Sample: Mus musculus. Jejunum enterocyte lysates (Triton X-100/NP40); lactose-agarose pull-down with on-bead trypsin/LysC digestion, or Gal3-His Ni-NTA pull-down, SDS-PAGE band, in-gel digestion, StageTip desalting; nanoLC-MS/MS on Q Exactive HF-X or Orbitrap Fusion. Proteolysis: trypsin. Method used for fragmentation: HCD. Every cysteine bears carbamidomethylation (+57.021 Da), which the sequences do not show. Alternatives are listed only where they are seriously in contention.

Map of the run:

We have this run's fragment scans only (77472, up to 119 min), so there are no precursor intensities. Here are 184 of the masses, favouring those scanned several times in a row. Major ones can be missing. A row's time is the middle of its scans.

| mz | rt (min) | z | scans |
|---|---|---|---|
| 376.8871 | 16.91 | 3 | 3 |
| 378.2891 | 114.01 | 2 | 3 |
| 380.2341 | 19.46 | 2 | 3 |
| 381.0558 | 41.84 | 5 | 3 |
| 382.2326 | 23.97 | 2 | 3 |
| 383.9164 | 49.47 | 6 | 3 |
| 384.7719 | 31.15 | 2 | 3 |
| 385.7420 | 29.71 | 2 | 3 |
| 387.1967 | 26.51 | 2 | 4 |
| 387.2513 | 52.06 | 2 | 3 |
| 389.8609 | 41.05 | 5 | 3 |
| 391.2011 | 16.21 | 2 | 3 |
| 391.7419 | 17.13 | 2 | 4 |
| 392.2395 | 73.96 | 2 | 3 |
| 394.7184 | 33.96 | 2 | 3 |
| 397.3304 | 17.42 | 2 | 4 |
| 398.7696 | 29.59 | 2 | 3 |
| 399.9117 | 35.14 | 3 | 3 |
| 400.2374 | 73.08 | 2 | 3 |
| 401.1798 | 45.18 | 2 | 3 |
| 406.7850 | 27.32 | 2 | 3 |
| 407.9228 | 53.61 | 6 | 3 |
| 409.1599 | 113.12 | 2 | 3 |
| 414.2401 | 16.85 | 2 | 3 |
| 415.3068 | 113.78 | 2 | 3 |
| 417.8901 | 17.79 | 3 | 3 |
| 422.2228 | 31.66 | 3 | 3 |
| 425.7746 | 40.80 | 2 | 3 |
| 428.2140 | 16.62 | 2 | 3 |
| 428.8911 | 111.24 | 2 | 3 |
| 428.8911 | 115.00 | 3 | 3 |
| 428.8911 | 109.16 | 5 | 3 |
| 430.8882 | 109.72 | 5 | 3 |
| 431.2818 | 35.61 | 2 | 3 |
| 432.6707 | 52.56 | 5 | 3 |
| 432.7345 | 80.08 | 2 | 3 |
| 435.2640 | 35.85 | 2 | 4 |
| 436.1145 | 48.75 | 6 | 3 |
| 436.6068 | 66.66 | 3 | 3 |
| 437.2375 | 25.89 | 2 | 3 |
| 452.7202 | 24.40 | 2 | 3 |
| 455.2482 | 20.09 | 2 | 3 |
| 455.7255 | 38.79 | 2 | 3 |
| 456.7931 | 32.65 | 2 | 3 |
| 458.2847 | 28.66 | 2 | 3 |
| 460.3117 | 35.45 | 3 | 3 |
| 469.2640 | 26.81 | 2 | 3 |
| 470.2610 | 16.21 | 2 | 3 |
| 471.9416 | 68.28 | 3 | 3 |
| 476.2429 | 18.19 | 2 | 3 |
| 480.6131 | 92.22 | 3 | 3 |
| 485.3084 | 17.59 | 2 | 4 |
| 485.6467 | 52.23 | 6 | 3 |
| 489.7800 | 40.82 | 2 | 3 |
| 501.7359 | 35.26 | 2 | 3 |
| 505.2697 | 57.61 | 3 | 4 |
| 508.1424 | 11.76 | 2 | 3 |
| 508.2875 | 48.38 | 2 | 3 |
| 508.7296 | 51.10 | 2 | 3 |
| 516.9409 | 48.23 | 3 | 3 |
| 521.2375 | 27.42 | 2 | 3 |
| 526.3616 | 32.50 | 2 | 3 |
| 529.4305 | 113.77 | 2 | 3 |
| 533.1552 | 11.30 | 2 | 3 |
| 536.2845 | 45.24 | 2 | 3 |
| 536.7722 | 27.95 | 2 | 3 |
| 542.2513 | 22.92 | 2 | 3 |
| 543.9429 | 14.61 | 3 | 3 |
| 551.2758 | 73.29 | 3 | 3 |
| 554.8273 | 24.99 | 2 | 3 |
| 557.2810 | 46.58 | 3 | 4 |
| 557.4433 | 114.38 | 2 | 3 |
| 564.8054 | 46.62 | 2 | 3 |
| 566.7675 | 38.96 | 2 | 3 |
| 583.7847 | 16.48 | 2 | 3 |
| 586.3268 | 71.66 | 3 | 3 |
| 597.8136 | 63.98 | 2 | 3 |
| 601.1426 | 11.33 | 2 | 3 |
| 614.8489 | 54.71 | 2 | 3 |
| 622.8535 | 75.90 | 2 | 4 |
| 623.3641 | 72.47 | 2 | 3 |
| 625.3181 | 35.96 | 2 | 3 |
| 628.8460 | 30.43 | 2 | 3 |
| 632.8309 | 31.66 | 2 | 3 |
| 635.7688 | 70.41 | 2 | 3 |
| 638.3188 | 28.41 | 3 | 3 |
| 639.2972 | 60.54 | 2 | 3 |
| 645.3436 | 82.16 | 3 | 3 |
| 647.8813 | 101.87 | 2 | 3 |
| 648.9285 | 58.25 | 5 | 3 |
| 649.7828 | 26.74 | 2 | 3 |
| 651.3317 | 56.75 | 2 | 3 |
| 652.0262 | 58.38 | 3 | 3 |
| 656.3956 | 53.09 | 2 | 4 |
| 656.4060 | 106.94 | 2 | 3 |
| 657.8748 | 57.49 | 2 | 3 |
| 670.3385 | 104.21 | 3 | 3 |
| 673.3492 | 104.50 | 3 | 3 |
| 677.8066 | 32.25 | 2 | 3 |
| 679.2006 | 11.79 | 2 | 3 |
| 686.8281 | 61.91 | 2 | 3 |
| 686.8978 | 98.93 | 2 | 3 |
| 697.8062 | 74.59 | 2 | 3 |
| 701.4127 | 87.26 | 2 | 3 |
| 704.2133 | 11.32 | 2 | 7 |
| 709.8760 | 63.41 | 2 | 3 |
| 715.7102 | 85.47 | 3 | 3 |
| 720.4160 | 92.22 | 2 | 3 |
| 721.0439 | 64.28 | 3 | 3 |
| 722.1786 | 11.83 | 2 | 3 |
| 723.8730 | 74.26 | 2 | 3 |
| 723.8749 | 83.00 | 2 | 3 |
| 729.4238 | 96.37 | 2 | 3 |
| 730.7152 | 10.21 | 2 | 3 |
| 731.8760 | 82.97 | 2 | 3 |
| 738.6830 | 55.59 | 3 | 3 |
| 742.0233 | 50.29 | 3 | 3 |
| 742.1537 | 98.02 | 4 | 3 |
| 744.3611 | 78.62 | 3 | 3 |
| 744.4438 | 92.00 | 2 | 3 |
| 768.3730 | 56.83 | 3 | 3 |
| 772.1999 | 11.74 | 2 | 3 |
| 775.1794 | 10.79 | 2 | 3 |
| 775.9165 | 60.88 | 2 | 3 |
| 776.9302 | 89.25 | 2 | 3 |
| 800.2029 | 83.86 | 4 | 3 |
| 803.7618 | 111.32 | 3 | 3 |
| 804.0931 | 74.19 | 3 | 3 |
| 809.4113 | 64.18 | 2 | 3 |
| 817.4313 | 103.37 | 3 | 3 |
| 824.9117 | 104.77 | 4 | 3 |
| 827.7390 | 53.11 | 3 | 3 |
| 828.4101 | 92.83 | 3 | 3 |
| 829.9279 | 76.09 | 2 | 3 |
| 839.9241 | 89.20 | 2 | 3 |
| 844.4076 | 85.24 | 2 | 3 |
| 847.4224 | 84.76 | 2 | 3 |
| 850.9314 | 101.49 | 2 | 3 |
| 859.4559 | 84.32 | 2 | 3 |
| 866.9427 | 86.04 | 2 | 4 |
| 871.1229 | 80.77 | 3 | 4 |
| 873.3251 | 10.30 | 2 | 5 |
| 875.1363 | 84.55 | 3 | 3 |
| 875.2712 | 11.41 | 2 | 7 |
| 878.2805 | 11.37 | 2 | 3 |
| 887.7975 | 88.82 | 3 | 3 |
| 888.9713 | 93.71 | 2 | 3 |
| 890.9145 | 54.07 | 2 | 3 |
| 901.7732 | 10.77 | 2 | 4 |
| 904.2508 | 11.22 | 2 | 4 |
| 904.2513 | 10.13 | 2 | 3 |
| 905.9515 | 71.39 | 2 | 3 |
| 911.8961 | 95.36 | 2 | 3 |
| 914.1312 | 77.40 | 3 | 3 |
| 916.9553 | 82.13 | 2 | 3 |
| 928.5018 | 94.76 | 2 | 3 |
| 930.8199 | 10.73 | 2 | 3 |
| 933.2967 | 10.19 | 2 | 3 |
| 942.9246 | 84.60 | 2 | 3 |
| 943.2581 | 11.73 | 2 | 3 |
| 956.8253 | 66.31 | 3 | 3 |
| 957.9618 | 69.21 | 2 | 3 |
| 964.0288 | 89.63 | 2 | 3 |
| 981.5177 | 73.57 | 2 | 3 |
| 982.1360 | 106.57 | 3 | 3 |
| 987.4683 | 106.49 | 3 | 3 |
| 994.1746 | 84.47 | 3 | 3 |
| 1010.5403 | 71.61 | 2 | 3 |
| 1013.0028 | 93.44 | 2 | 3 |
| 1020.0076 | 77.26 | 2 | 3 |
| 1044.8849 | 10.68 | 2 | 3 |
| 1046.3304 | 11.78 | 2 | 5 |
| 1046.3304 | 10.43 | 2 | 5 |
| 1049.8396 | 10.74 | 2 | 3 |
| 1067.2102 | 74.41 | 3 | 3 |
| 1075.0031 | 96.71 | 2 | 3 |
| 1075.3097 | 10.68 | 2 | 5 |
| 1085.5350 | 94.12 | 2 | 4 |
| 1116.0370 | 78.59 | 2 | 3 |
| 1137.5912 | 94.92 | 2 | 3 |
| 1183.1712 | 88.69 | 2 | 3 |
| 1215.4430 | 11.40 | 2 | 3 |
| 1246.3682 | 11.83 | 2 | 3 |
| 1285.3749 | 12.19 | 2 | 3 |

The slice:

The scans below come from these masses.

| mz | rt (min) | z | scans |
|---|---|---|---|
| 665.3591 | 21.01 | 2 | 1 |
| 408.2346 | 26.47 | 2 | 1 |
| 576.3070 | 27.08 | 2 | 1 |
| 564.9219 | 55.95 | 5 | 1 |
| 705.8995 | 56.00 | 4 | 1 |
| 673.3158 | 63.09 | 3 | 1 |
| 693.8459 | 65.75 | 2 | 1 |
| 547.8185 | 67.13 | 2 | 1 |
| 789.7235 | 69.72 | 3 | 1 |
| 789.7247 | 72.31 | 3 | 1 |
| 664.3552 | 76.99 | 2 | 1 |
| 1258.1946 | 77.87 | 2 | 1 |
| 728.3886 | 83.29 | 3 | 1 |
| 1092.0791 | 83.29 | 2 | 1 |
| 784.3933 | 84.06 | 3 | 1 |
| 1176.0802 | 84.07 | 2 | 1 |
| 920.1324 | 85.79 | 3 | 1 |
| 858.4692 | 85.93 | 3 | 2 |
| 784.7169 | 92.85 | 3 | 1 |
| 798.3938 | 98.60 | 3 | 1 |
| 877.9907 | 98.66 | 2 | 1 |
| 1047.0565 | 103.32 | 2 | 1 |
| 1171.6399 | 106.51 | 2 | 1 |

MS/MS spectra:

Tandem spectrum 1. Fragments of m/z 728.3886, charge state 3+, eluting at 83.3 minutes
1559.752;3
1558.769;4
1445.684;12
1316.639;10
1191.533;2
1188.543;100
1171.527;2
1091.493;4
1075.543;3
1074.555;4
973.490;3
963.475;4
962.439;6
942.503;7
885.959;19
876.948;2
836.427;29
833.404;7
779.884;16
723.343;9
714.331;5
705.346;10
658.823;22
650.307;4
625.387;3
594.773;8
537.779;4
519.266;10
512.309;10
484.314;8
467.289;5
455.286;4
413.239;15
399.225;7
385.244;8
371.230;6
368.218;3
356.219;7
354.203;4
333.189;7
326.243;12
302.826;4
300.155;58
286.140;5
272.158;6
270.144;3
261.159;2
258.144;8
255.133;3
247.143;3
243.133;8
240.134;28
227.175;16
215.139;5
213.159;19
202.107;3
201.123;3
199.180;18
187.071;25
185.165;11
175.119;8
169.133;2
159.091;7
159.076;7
Labelled peaks:
* 175.12 = y1
* 333.19 = y3
* 519.27 = y4
* 705.35 = y5
* 833.40 = y6
* 962.44 = y7
* 1091.49 = y8
* 1188.54 = y9
* 594.77 = y9(2+)
* 1316.64 = y10
* 658.82 = y10(2+)
* 1445.68 = y11
* 723.34 = y11(2+)
* 1558.77 = y12
* 779.88 = y12(2+)
* 836.43 = y13(2+)
* 885.96 = y14(2+)
* 942.50 = y15(2+)
* 187.07 = b2
* 300.16 = b3
* 413.24 = b4
* 512.31 = b5
* 625.39 = b6
* 650.31 = y10-17(2+)
* 714.33 = y11-18(2+)
* 876.95 = y14-18(2+)
* 159.08 = a2
* 272.16 = a3
* 385.24 = a4
* 484.31 = a5
* 185.17 = internal LV-28
* 199.18 = internal LL-28
* 213.16 = internal LV
* 215.14 = internal EL-28
* 227.18 = internal LL
* 240.13 = internal EK-18
* 243.13 = internal EL
* 258.14 = internal EK
* 326.24 = internal LLV
* 356.22 = internal ELL
* 371.23 = internal IEK
* 455.29 = internal ELLV
* 159.09 = imm(W)
Plausible peptides: {"GELLVIIEKPEEQWWSAR": "99%"}

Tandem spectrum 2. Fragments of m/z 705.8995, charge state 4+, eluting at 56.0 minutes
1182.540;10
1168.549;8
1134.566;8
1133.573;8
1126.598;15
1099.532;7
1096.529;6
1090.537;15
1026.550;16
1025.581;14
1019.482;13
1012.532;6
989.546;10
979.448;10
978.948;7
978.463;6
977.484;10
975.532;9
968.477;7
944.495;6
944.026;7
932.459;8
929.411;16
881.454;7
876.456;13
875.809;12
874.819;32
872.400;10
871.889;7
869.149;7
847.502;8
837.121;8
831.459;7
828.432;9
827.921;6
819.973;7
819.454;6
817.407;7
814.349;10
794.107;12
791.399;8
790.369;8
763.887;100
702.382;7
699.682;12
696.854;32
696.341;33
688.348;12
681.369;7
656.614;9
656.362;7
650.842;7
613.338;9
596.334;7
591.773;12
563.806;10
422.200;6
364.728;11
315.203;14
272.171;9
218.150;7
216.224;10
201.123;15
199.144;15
Labelled peaks:
* 218.15 = y2
* 1025.58 = y9
* 944.03 = y16(2+)
* 794.11 = y20(3+)
* 837.12 = y21(3+)
* 874.82 = y22(3+)
* 656.36 = y22(4+)
* 199.14 = b2
* 201.12 = y2-17
* 656.61 = y22(4+) isotope
Plausible peptides: {"VVLEKEVHEQLLQLHSTQLQLHAK": "90%"}

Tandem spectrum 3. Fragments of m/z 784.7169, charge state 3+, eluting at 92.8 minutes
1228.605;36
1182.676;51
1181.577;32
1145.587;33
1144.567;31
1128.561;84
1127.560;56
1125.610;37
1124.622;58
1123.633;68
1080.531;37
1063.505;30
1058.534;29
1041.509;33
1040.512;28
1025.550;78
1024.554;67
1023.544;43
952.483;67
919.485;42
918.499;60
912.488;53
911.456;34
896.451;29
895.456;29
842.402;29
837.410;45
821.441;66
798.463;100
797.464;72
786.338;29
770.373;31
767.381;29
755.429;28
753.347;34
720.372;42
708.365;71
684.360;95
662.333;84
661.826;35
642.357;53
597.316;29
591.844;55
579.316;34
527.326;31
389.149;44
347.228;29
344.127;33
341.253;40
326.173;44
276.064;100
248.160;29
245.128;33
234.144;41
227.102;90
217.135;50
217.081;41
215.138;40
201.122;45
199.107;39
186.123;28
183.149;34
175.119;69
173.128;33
Labelled peaks:
* 248.16 = y2
* 579.32 = y5
* 708.37 = y6
* 821.44 = y7
* 952.48 = y8
* 1080.53 = y9
* 1181.58 = y10
* 276.06 = b2
* 389.15 = b3
* 1063.51 = y9-17
Plausible peptides: {"CN(+0.98)LAGKPVVCATQMLESMITK": "90%"}

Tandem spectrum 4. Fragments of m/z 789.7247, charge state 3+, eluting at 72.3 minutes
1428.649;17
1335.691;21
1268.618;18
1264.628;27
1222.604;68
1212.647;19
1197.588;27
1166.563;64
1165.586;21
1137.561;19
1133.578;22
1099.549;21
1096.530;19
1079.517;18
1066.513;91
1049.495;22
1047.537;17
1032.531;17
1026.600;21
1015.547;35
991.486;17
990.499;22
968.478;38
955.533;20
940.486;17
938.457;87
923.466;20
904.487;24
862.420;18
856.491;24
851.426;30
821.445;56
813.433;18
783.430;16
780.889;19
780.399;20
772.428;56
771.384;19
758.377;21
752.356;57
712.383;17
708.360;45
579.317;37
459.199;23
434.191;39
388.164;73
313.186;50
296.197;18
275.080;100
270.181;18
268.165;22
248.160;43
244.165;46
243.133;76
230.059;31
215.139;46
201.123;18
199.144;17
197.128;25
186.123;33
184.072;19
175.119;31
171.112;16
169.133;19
Compared with scan 3, this peptide measures about 15.02 Da heavier. Recurring here: that scan's y2, y5, y6 and y7.
Labelled peaks:
* 248.16 = y2
* 579.32 = y5
* 708.36 = y6
* 821.45 = y7
* 968.48 = y8
* 1096.53 = y9
* 1197.59 = y10
* 1268.62 = y11
* 1428.65 = y12
* 862.42 = y15(2+)
* 990.50 = y18(2+)
* 275.08 = b2
* 388.16 = b3
* 459.20 = b4
* 1099.55 = b10
* 1079.52 = y9-17
* 1133.58 = y10-64
* 296.20 = internal PVV
Plausible peptides: {"CNLAGKPVVCATQM(+15.99)LESMITK": "99%"}

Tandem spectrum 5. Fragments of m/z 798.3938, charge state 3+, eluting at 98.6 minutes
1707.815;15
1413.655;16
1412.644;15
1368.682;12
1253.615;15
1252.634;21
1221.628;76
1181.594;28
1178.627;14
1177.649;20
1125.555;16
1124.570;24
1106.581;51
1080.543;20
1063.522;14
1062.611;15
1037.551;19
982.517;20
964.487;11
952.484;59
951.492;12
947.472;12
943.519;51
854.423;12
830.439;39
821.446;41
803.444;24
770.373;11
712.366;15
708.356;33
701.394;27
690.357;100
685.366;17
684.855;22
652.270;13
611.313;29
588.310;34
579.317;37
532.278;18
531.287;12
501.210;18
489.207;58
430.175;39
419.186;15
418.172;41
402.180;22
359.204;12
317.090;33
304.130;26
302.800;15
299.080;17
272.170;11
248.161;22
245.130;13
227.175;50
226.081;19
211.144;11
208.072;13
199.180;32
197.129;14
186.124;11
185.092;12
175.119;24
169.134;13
Against scan 4, this peptide measures about 26.01 Da heavier. Shared peaks include scan 4's y2, y5, y6 and y7.
Labelled peaks:
* 248.16 = y2
* 579.32 = y5
* 708.36 = y6
* 821.45 = y7
* 952.48 = y8
* 1080.54 = y9
* 1181.59 = y10
* 1252.63 = y11
* 1412.64 = y12
* 854.42 = y15(2+)
* 982.52 = y18(2+)
* 317.09 = b2
* 430.18 = b3
* 501.21 = b4
* 690.36 = y6-18
* 803.44 = y7-18
* 1063.52 = y9-17
* 299.08 = b2-18
* 964.49 = b9-17
* 402.18 = a3
* 1413.66 = y12 isotope
Plausible peptides: {"(+42.01)-CNLAGKPVVCATQMLESMITK": "90%"}

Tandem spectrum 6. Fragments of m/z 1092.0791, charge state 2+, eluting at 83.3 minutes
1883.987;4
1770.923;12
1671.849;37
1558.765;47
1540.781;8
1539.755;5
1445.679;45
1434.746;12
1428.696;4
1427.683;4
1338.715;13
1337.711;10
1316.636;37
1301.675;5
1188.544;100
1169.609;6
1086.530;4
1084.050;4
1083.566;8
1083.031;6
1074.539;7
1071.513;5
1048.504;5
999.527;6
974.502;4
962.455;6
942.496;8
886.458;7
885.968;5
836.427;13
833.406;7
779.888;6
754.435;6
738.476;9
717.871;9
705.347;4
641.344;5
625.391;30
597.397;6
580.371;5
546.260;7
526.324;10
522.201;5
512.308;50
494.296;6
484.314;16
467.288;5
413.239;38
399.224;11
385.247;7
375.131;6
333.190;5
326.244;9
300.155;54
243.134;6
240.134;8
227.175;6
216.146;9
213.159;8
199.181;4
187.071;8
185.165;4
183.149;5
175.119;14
Same neutral mass as scan 1, in a different charge state and at about the same time. Shared peaks include scan 1's y9, y10, y11, y12, y12(2+), y13(2+), y14(2+) and y15(2+).
Labelled peaks:
* 175.12 = y1
* 333.19 = y3
* 705.35 = y5
* 833.41 = y6
* 962.46 = y7
* 1188.54 = y9
* 1316.64 = y10
* 1445.68 = y11
* 1558.77 = y12
* 779.89 = y12(2+)
* 1671.85 = y13
* 836.43 = y13(2+)
* 1770.92 = y14
* 885.97 = y14(2+)
* 1883.99 = y15
* 942.50 = y15(2+)
* 187.07 = b2
* 300.16 = b3
* 413.24 = b4
* 512.31 = b5
* 625.39 = b6
* 738.48 = b7
* 1427.68 = y11-18
* 494.30 = b5-18
* 385.25 = a4
* 484.31 = a5
* 597.40 = a6
* 1083.57 = p-17(2+)
* 185.17 = internal LV-28
* 199.18 = internal LL-28
* 213.16 = internal LV
* 227.18 = internal LL
* 243.13 = internal EL
* 326.24 = internal LLV
* 1428.70 = y11-18 isotope
Plausible peptides: {"GELLVIIEKPEEQWWSAR": "99%"}

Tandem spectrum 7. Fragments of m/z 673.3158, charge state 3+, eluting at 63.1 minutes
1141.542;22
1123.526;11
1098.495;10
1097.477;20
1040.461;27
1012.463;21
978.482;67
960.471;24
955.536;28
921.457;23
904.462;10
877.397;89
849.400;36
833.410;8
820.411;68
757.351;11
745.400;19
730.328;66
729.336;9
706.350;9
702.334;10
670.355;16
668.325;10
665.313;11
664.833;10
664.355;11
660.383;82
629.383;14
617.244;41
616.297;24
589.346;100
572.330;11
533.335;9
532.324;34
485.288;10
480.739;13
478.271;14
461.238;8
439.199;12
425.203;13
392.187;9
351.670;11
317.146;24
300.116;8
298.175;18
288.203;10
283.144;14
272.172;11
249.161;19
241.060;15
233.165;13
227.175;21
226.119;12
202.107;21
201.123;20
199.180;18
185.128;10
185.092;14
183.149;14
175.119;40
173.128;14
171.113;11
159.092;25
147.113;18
Labelled peaks:
* 175.12 = y1
* 288.20 = y2
* 532.32 = y4
* 589.35 = y5
* 660.38 = y6
* 820.41 = y7
* 921.46 = y8
* 461.24 = y8(2+)
* 978.48 = y9
* 1141.54 = y10
* 617.24 = b5
* 730.33 = b6
* 877.40 = b7
* 439.20 = b7(2+)
* 1040.46 = b8
* 1097.48 = b9
* 960.47 = y9-18
* 480.74 = y9-18(2+)
* 1123.53 = y10-18
* 702.33 = a6
* 849.40 = a7
* 1012.46 = a8
* 226.12 = internal AGP
Plausible peptides: {"CNRGELFYGTCAGPFLR": "99%"}

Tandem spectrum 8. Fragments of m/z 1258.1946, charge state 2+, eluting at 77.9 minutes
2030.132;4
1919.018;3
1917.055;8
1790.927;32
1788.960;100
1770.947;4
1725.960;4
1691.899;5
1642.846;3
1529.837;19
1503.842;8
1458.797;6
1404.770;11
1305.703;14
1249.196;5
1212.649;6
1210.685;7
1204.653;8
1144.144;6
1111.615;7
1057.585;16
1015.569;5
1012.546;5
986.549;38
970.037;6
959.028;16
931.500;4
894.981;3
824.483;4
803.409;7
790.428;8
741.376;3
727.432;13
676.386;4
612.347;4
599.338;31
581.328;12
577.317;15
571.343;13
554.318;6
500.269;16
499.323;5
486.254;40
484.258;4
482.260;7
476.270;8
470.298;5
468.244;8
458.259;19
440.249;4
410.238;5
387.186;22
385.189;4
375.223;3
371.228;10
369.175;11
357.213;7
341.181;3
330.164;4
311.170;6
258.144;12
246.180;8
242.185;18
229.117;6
Labelled peaks:
* 246.18 = y2
* 375.22 = y3
* 476.27 = y4
* 577.32 = y5
* 676.39 = y6
* 790.43 = y7
* 986.55 = y9
* 1057.59 = y10
* 1204.65 = y11
* 1305.70 = y12
* 1404.77 = y13
* 1503.84 = y14
* 1691.90 = y16
* 1788.96 = y17
* 894.98 = y17(2+)
* 1917.06 = y18
* 959.03 = y18(2+)
* 2030.13 = y19
* 1015.57 = y19(2+)
* 1144.14 = y22(2+)
* 229.12 = b2
* 330.16 = b3
* 387.19 = b4
* 486.25 = b5
* 599.34 = b6
* 727.43 = b7
* 824.48 = b8
* 1012.55 = b10
* 1111.62 = b11
* 1210.69 = b12
* 1458.80 = b14
* 1529.84 = b15
* 1725.96 = b17
* 970.04 = b19(2+)
* 357.21 = y3-18
* 458.26 = y4-18
* 1770.95 = y17-18
* 369.18 = b4-18
* 468.24 = b5-18
* 581.33 = b6-18
* 571.34 = a6
* 1249.20 = p-18(2+)
* 242.19 = internal LK
* 258.14 = internal TGV
* 311.17 = internal PVN
* 371.23 = internal TGVL
* 385.19 = internal PGMV
* 410.24 = internal PVNV
* 484.26 = internal PGMVV
Plausible peptides: {"VETGVLKPGMVVTFAPVNVTTEVK": "99%"}

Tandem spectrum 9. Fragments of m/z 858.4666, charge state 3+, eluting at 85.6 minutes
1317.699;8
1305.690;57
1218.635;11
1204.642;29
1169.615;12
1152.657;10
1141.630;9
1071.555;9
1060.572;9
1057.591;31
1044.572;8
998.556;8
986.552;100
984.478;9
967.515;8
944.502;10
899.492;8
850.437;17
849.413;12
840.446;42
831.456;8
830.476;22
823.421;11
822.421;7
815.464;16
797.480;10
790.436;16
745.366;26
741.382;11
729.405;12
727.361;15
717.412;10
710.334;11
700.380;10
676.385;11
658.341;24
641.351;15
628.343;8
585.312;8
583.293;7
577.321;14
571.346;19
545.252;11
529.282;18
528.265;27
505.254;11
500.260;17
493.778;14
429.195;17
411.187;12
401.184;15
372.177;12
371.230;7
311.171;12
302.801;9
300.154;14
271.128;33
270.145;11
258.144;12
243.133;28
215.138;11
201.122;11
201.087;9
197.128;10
Relative to scan 8, the neutral mass is about 58.00 Da heavier. Shared peaks include that scan's y5, y6, y7, y9, y10, y11 and y12. Shifted by that mass: that scan's b11 to 1169.62.
Labelled peaks:
* 577.32 = y5
* 676.39 = y6
* 790.44 = y7
* 986.55 = y9
* 493.78 = y9(2+)
* 1057.59 = y10
* 1204.64 = y11
* 1305.69 = y12
* 271.13 = b2
* 372.18 = b3
* 429.20 = b4
* 528.27 = b5
* 641.35 = b6
* 1169.62 = b11
* 585.31 = b11(2+)
* 411.19 = b4-18
* 243.13 = a2
* 1141.63 = a11
* 197.13 = internal PV
* 201.12 = internal VT
* 258.14 = internal TGV
* 311.17 = internal PVN
* 371.23 = internal TGVL
* 401.18 = internal PGM(+15.99)V
Plausible peptides: {"(+42.01)-VETGVLKPGM(+15.99)VVTFAPVNVTTEVK": "55%", "(+42.01)-VETGVLKP(+15.99)GMVVTFAPVNVTTEVK": "35%"}
The site of the modification is ambiguous.

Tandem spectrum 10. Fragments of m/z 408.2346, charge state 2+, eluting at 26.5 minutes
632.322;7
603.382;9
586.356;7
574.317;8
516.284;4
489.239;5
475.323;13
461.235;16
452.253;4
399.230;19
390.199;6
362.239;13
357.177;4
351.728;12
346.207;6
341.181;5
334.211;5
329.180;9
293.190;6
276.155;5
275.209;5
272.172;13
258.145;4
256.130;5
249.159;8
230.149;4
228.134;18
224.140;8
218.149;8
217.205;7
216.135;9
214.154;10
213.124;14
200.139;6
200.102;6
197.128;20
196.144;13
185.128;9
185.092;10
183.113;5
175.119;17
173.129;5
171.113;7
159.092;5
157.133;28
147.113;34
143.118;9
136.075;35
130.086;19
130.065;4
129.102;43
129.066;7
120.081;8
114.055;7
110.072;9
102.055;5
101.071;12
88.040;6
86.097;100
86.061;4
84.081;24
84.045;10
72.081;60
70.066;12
Labelled peaks:
* 147.11 = y1
* 218.15 = y2
* 346.21 = y3
* 461.24 = y4
* 574.32 = y5
* 129.10 = y1-18
* 130.09 = y1-17
* 200.14 = y2-18
* 329.18 = y3-17
* 224.14 = b2-18
* 452.25 = b4-18
* 101.07 = a1
* 214.15 = a2
* 399.23 = p-18(2+)
* 357.18 = internal IDQ
* 84.05 = imm(Q-17)
* 84.08 = imm(K-17)
* 86.10 = imm(L/I)
* 88.04 = imm(D)
Plausible peptides: {"QLIDQAK": "98%"}

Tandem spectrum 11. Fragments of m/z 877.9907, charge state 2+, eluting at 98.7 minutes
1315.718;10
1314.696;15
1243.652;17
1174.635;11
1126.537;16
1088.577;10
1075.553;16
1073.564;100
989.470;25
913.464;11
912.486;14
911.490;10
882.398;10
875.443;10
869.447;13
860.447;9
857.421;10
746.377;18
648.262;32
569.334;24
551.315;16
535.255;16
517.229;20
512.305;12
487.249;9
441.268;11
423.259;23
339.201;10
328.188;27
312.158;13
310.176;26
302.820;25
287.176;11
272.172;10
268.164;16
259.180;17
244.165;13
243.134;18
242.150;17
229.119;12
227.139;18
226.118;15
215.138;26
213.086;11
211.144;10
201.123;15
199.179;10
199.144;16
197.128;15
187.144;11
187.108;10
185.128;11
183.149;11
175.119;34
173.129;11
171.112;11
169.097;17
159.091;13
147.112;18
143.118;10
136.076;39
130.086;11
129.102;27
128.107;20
Labelled peaks:
* 147.11 = y1
* 535.26 = y4
* 1073.56 = y9
* 1243.65 = y11
* 1314.70 = y12
* 227.14 = b2
* 328.19 = b3
* 441.27 = b4
* 512.31 = b5
* 569.33 = b6
* 129.10 = y1-18
* 130.09 = y1-17
* 310.18 = b3-18
* 423.26 = b4-18
* 551.32 = b6-18
* 199.14 = a2
* 242.15 = internal IAG
* 268.16 = internal GIP
* 339.20 = internal IPQ
Plausible peptides: {"(+42.01)-AITIAGIPQSIIECVK": "80%"}

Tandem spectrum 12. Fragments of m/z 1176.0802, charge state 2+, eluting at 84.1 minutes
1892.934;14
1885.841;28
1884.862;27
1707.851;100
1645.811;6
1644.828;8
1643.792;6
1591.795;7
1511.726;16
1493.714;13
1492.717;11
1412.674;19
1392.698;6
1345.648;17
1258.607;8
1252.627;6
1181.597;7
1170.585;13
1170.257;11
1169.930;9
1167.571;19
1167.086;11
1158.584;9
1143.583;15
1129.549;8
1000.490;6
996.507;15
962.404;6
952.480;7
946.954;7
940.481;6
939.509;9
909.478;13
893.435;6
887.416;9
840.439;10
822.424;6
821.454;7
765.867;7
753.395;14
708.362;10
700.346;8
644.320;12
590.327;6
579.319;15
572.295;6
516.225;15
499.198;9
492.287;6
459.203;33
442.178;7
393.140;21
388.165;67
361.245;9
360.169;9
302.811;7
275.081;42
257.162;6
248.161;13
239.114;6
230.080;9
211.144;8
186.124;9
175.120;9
Relative to scan 3, this peptide measures about 0.98 Da lighter. Recurring here: that scan's y2, y5, y6, y7, y8 and y10. Shifted by that mass: scan 3's b2 to 275.08, b3 to 388.17.
Labelled peaks:
* 248.16 = y2
* 361.25 = y3
* 492.29 = y4
* 579.32 = y5
* 708.36 = y6
* 821.45 = y7
* 952.48 = y8
* 1181.60 = y10
* 1252.63 = y11
* 1412.67 = y12
* 1511.73 = y13
* 1707.85 = y15
* 275.08 = b2
* 388.17 = b3
* 459.20 = b4
* 516.23 = b5
* 644.32 = b6
* 840.44 = b8
* 939.51 = b9
* 1170.59 = b11
* 700.35 = b13(2+)
* 765.87 = b14(2+)
* 1643.79 = b15
* 1493.71 = y13-18
* 909.48 = y16-18(2+)
* 442.18 = b4-17
* 499.20 = b5-17
* 822.42 = b8-18
* 360.17 = a3
* 1167.09 = p-18(2+)
* 1167.57 = p-17(2+)
* 186.12 = internal GK
* 257.16 = internal AGK
Plausible peptides: {"CNLAGKPVVCATQMLESMITK": "99%"}

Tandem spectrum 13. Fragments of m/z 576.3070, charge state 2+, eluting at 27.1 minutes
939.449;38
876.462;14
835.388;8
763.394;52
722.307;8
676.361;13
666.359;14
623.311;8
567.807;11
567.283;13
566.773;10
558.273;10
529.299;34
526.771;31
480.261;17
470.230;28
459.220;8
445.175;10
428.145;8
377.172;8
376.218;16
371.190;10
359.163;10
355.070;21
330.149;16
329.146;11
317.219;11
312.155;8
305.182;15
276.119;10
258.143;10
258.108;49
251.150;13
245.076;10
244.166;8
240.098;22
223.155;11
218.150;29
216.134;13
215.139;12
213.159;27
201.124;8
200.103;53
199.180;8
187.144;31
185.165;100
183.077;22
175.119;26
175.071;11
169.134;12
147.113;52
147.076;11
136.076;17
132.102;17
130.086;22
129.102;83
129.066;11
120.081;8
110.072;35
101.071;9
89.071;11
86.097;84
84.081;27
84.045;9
Labelled peaks:
* 147.11 = y1
* 218.15 = y2
* 317.22 = y3
* 529.30 = y5
* 666.36 = y6
* 939.45 = y9
* 470.23 = y9(2+)
* 526.77 = y10(2+)
* 213.16 = b2
* 623.31 = b6
* 312.16 = b6(2+)
* 835.39 = b8
* 129.10 = y1-18
* 130.09 = y1-17
* 201.12 = y2-17
* 185.17 = a2
* 84.08 = imm(K-17)
* 86.10 = imm(L/I)
* 110.07 = imm(H)
Plausible peptides: {"VLGTDHPDVAK": "99%"}

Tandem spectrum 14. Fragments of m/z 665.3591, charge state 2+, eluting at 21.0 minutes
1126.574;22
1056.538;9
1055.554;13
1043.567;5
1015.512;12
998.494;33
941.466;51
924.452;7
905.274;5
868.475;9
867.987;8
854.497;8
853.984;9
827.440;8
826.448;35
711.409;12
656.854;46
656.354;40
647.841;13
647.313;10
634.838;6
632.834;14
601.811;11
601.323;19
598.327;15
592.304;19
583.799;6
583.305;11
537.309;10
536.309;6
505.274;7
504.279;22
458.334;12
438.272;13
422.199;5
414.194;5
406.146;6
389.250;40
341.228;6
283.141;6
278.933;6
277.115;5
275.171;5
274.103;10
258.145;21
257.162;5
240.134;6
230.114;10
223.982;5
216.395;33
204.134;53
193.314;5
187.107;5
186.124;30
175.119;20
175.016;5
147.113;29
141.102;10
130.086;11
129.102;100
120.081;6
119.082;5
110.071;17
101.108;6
Labelled peaks:
* 147.11 = y1
* 204.13 = y2
* 389.25 = y4
* 504.28 = y5
* 341.23 = b3
* 598.33 = b5
* 711.41 = b6
* 826.45 = b7
* 941.47 = b8
* 998.49 = b9
* 1126.57 = b10
* 592.30 = b11(2+)
* 129.10 = y1-18
* 130.09 = y1-17
* 186.12 = y2-18
* 187.11 = y2-17
* 924.45 = b8-17
* 583.31 = b11-18(2+)
* 583.80 = b11-17(2+)
* 656.35 = p-18(2+)
* 656.85 = p-17(2+)
* 101.11 = imm(K)
Plausible peptides: {"RLAQELDDGKGK": "99%"}

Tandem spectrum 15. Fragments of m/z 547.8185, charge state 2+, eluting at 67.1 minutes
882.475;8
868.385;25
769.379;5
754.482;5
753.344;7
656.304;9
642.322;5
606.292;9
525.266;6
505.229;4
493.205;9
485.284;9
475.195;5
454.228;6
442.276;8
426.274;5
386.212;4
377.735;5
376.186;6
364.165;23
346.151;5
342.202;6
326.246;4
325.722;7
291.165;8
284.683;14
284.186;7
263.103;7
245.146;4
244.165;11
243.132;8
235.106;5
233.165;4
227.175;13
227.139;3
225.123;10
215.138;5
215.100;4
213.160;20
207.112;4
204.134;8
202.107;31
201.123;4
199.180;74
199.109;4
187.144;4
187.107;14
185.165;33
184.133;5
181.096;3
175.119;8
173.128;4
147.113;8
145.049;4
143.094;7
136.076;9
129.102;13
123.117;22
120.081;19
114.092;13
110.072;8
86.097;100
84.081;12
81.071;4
Labelled peaks:
* 147.11 = y1
* 204.13 = y2
* 291.17 = y3
* 454.23 = y4
* 525.27 = y5
* 656.30 = y6
* 882.48 = y8
* 213.16 = b2
* 326.25 = b3
* 129.10 = y1-18
* 187.11 = y2-17
* 185.17 = a2
* 84.08 = imm(K-17)
* 86.10 = imm(L/I)
* 136.08 = imm(Y)
Plausible peptides: {"IVLLMAYSGK": "99%"}

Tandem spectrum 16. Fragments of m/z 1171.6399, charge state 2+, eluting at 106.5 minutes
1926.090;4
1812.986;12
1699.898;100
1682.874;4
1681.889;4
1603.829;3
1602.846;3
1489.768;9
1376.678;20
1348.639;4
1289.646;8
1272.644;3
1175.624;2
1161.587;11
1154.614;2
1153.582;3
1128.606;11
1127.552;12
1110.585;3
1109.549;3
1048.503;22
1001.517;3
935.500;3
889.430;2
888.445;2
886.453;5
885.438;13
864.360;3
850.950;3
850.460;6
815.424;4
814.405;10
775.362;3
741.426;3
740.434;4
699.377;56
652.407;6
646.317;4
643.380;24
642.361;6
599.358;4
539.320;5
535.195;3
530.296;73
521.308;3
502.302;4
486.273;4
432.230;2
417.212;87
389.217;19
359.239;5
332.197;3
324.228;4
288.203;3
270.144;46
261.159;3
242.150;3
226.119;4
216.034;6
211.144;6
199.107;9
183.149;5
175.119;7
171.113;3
Labelled peaks:
* 175.12 = y1
* 288.20 = y2
* 359.24 = y3
* 642.36 = y6
* 699.38 = y7
* 814.41 = y8
* 885.44 = y9
* 1048.50 = y10
* 1161.59 = y11
* 1289.65 = y12
* 1376.68 = y13
* 1489.77 = y14
* 1602.85 = y15
* 1699.90 = y16
* 850.46 = y16(2+)
* 1812.99 = y17
* 199.11 = b2
* 270.14 = b3
* 417.21 = b4
* 530.30 = b5
* 643.38 = b6
* 740.43 = b7
* 1681.89 = y16-18
* 1682.87 = y16-17
* 171.11 = a2
* 242.15 = a3
* 389.22 = a4
* 502.30 = a5
* 183.15 = internal LP-28
* 211.14 = internal LP
* 261.16 = internal FL
* 324.23 = internal LLP
* 332.20 = internal AFL
* 539.32 = internal PILSQ
Plausible peptides: {"(+26.02)-TAAFLLPILSQIYADGPGEALR": "90%"}

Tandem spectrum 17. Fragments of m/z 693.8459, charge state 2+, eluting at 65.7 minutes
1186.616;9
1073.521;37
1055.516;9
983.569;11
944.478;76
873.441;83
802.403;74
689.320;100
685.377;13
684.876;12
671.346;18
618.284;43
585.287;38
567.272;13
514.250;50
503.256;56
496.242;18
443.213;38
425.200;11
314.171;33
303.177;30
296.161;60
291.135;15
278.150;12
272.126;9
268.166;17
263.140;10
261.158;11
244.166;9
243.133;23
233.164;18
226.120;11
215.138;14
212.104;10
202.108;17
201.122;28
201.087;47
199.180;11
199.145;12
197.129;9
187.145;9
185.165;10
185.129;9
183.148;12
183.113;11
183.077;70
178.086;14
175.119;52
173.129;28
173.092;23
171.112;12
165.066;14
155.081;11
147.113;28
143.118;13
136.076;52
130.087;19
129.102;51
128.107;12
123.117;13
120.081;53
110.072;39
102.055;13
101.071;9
Labelled peaks:
* 175.12 = y1
* 303.18 = y2
* 503.26 = y4
* 618.28 = y5
* 689.32 = y6
* 802.40 = y7
* 873.44 = y8
* 944.48 = y9
* 1073.52 = y10
* 201.09 = b2
* 314.17 = b3
* 443.21 = b4
* 514.25 = b5
* 585.29 = b6
* 1055.52 = y10-18
* 183.08 = b2-18
* 296.16 = b3-18
* 425.20 = b4-18
* 496.24 = b5-18
* 567.27 = b6-18
* 173.09 = a2
* 173.13 = internal SL-28
* 183.11 = internal SL-18
* 185.13 = internal AI
* 201.12 = internal SL
* 215.14 = internal LE-28
* 243.13 = internal LE
* 272.13 = internal EAA
* 101.07 = imm(Q)
* 102.06 = imm(E)
Plausible peptides: {"(+42.01)-ASLEAAIADAEQR": "85%"}

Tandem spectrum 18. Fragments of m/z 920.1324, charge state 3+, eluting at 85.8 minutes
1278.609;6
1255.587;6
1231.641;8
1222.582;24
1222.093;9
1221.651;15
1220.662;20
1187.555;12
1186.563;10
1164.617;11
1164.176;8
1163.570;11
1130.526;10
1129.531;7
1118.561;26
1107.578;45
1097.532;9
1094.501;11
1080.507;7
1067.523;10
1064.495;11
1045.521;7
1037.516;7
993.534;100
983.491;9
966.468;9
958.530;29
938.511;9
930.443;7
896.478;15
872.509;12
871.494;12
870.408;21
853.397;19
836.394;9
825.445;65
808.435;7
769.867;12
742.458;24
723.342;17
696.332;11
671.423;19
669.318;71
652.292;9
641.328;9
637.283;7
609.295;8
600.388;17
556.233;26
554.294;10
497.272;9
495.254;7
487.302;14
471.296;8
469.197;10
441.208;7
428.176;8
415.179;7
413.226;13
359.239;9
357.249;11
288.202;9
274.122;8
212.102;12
Labelled peaks:
* 357.25 = y3
* 471.30 = y4
* 825.45 = y7
* 413.23 = y7(2+)
* 896.48 = y8
* 993.53 = y9
* 497.27 = y9(2+)
* 1107.58 = y10
* 554.29 = y10(2+)
* 1220.66 = y11
* 428.18 = b4
* 556.23 = b5
* 669.32 = b6
* 853.40 = b8
* 1064.50 = b10
* 1163.57 = b11
* 652.29 = b6-17
* 641.33 = a6
* 212.10 = internal PN
* 441.21 = internal PSQQ
* 495.25 = internal PSPNV
* 609.30 = internal PSPNVN
Plausible peptides: {"DPSQQLPSPNVNNFLNPAPQENPLK": "99%"}

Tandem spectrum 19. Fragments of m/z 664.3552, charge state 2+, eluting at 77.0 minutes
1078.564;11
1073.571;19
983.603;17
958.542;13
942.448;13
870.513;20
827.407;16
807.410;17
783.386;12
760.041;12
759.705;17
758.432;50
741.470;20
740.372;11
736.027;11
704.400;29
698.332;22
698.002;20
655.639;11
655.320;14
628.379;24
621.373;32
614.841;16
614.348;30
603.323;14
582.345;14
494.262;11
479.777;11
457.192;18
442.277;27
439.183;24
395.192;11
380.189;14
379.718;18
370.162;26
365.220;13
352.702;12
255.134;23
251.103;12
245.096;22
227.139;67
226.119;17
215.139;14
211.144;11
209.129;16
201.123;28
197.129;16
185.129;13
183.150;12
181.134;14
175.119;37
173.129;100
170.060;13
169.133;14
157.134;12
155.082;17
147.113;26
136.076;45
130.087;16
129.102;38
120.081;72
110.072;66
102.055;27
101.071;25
Labelled peaks:
* 175.12 = y1
* 621.37 = y5
* 758.43 = y6
* 379.72 = y6(2+)
* 958.54 = y8
* 479.78 = y8(2+)
* 1073.57 = y9
* 255.13 = b2
* 370.16 = b3
* 457.19 = b4
* 439.18 = b4-18
* 227.14 = a2
* 110.07 = imm(H)
* 120.08 = imm(F)
Plausible peptides: {"(+26.02)-DLDSLHSFVLR": "80%"}

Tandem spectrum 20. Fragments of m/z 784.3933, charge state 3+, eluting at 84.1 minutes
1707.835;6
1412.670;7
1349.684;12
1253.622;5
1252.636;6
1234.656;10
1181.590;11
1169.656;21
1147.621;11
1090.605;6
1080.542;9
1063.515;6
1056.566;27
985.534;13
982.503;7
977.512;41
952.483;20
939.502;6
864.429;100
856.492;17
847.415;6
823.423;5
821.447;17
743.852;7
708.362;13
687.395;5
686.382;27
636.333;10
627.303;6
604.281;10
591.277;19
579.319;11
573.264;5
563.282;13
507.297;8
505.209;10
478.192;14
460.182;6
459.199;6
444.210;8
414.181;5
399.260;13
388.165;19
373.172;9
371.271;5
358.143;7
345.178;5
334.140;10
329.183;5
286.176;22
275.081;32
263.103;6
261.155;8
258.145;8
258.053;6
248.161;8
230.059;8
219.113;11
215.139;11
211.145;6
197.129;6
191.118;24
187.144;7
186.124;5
Same neutral mass as scan 12, in a different charge state and at about the same time. Recurring here: that scan's y5, y6, y7, y8, y10, y11, y12 and y15.
Labelled peaks:
* 248.16 = y2
* 579.32 = y5
* 708.36 = y6
* 821.45 = y7
* 952.48 = y8
* 1080.54 = y9
* 1181.59 = y10
* 1252.64 = y11
* 1412.67 = y12
* 1707.84 = y15
* 982.50 = y18(2+)
* 275.08 = b2
* 388.17 = b3
* 459.20 = b4
* 939.50 = b9
* 1063.52 = y9-17
* 258.05 = b2-17
* 627.30 = b6-17
* 823.42 = b8-17
* 1253.62 = b12-18
Plausible peptides: {"CNLAGKPVVCATQMLESMITK": "99%"}
Probably co-isolated: TIAIIAEGIPEALTR (2+), giving b2 215.14, b3 286.18, b4 399.26, y6 686.38, y8 856.49, y9 985.53, y10 1056.57, y11 1169.66

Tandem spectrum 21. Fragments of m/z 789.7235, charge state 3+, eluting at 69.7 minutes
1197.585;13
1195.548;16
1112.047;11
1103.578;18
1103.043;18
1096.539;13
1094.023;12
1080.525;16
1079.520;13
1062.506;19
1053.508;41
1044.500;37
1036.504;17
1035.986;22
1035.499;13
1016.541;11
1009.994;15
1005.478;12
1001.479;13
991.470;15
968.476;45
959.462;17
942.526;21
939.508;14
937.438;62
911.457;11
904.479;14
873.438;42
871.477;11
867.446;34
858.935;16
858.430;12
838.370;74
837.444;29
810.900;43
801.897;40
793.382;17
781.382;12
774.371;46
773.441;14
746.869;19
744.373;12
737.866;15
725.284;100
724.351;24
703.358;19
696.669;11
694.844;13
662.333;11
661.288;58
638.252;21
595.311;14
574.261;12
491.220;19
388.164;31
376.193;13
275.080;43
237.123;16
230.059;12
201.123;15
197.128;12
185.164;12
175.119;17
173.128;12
The same precursor as scan 4, but 3 min earlier. A modification may sit on another residue here, which would move the fragments between the two sites. Shared peaks include scan 4's b2, b3, y8, y9 and y10.
Labelled peaks:
* 595.31 = y5
* 724.35 = y6
* 837.44 = y7
* 968.48 = y8
* 1096.54 = y9
* 1197.59 = y10
* 275.08 = b2
* 388.16 = b3
* 939.51 = b9
* 773.44 = y7-64
* 904.48 = y8-64
* 1079.52 = y9-17
* 1080.53 = y9-17 isotope
Plausible peptides: {"CNLAGKPVVCATQMLESM(+15.99)ITK": "90%"}
Probably co-isolated: QIHEEEIRELQSQISDTSVVLSM(+15.99)DNSR (4+), giving y1 175.12, y3 376.19, y4 491.22, y5 638.25, y6 725.28, y7 838.37, y8 937.44, y9 1036.50

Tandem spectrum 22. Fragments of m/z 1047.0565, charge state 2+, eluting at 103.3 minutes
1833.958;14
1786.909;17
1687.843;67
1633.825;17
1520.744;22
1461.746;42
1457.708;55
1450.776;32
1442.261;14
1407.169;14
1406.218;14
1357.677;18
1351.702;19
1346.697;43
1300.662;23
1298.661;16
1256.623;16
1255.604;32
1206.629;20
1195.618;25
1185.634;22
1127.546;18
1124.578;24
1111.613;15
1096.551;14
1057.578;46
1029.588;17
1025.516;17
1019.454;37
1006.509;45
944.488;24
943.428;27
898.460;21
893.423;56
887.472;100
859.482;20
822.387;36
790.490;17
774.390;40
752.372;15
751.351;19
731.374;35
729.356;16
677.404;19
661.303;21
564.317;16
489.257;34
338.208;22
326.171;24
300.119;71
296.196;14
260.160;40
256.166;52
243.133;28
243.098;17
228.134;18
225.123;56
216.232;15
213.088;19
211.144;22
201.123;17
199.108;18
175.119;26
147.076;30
Labelled peaks:
* 147.08 = y1
* 260.16 = y2
* 1206.63 = y11
* 661.30 = b5
* 774.39 = b6
* 887.47 = b7
* 944.49 = b8
* 1057.58 = b9
* 1185.63 = b10
* 1300.66 = b11
* 1357.68 = b12
* 1520.74 = b13
* 1633.83 = b14
* 1833.96 = b16
* 243.13 = y2-17
* 752.37 = b13-17(2+)
* 859.48 = a7
* 1029.59 = a9
Plausible peptides: {"RNDFQLIGIQDGYLSLLQ": "99%"}

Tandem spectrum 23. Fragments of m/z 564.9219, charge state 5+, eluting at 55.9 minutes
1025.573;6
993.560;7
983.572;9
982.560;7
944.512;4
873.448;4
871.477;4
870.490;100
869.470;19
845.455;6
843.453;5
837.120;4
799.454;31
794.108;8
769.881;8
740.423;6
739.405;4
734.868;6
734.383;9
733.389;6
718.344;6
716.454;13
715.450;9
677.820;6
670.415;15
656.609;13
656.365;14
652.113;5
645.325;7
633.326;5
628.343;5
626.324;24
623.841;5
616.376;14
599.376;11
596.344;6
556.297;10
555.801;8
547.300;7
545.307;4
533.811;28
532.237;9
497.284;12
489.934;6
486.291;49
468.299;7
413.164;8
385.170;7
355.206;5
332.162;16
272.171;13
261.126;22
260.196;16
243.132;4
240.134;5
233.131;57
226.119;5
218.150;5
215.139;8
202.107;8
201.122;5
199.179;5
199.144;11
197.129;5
Same neutral mass as scan 2, in a different charge state and at about the same time. The peaks in common include scan 2's b2, y2, y9, y20(3+) and y21(3+).
Labelled peaks:
* 218.15 = y2
* 355.21 = y3
* 468.30 = y4
* 596.34 = y5
* 1025.57 = y9
* 794.11 = y20(3+)
* 837.12 = y21(3+)
* 199.14 = b2
* 628.34 = b16(3+)
* 201.12 = y2-17
* 870.49 = y15-18(2+)
Plausible peptides: {"VVLEKEVHEQLLQLHSTQLQLHAK": "90%"}
Probably co-isolated: M(+15.99)IAEAIPELK (2+), giving y2 260.20, b2 261.13, b3 332.16, y4 486.29, y5 599.38, b6 645.33, y6 670.42, y7 799.45, y9 983.57

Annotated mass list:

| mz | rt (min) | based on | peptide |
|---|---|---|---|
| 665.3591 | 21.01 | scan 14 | RLAQELDDGKGK |
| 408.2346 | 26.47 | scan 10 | QLIDQAK |
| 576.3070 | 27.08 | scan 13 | VLGTDHPDVAK |
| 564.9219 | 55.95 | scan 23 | VVLEKEVHEQLLQLHSTQLQLHAK |
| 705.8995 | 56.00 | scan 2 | VVLEKEVHEQLLQLHSTQLQLHAK |
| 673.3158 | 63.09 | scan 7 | CNRGELFYGTCAGPFLR |
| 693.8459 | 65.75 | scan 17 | (+42.01)-ASLEAAIADAEQR |
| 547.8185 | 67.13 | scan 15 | IVLLMAYSGK |
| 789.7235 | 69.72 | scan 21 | CNLAGKPVVCATQMLESM(+15.99)ITK |
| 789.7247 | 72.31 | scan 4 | CNLAGKPVVCATQM(+15.99)LESMITK |
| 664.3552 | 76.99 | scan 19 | (+26.02)-DLDSLHSFVLR (uncertain) |
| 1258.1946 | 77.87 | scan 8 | VETGVLKPGMVVTFAPVNVTTEVK |
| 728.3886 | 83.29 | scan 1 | GELLVIIEKPEEQWWSAR |
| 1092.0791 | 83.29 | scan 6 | GELLVIIEKPEEQWWSAR |
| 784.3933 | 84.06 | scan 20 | CNLAGKPVVCATQMLESMITK |
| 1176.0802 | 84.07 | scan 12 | CNLAGKPVVCATQMLESMITK |
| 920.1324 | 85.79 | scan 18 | DPSQQLPSPNVNNFLNPAPQENPLK |
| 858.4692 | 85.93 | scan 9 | (+42.01)-VETGVLKPGM(+15.99)VVTFAPVNVTTEVK (site uncertain) |
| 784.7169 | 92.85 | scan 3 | CN(+0.98)LAGKPVVCATQMLESMITK |
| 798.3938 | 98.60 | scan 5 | (+42.01)-CNLAGKPVVCATQMLESMITK |
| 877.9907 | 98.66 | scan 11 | (+42.01)-AITIAGIPQSIIECVK (uncertain) |
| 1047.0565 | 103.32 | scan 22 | RNDFQLIGIQDGYLSLLQ |
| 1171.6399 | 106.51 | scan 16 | (+26.02)-TAAFLLPILSQIYADGPGEALR |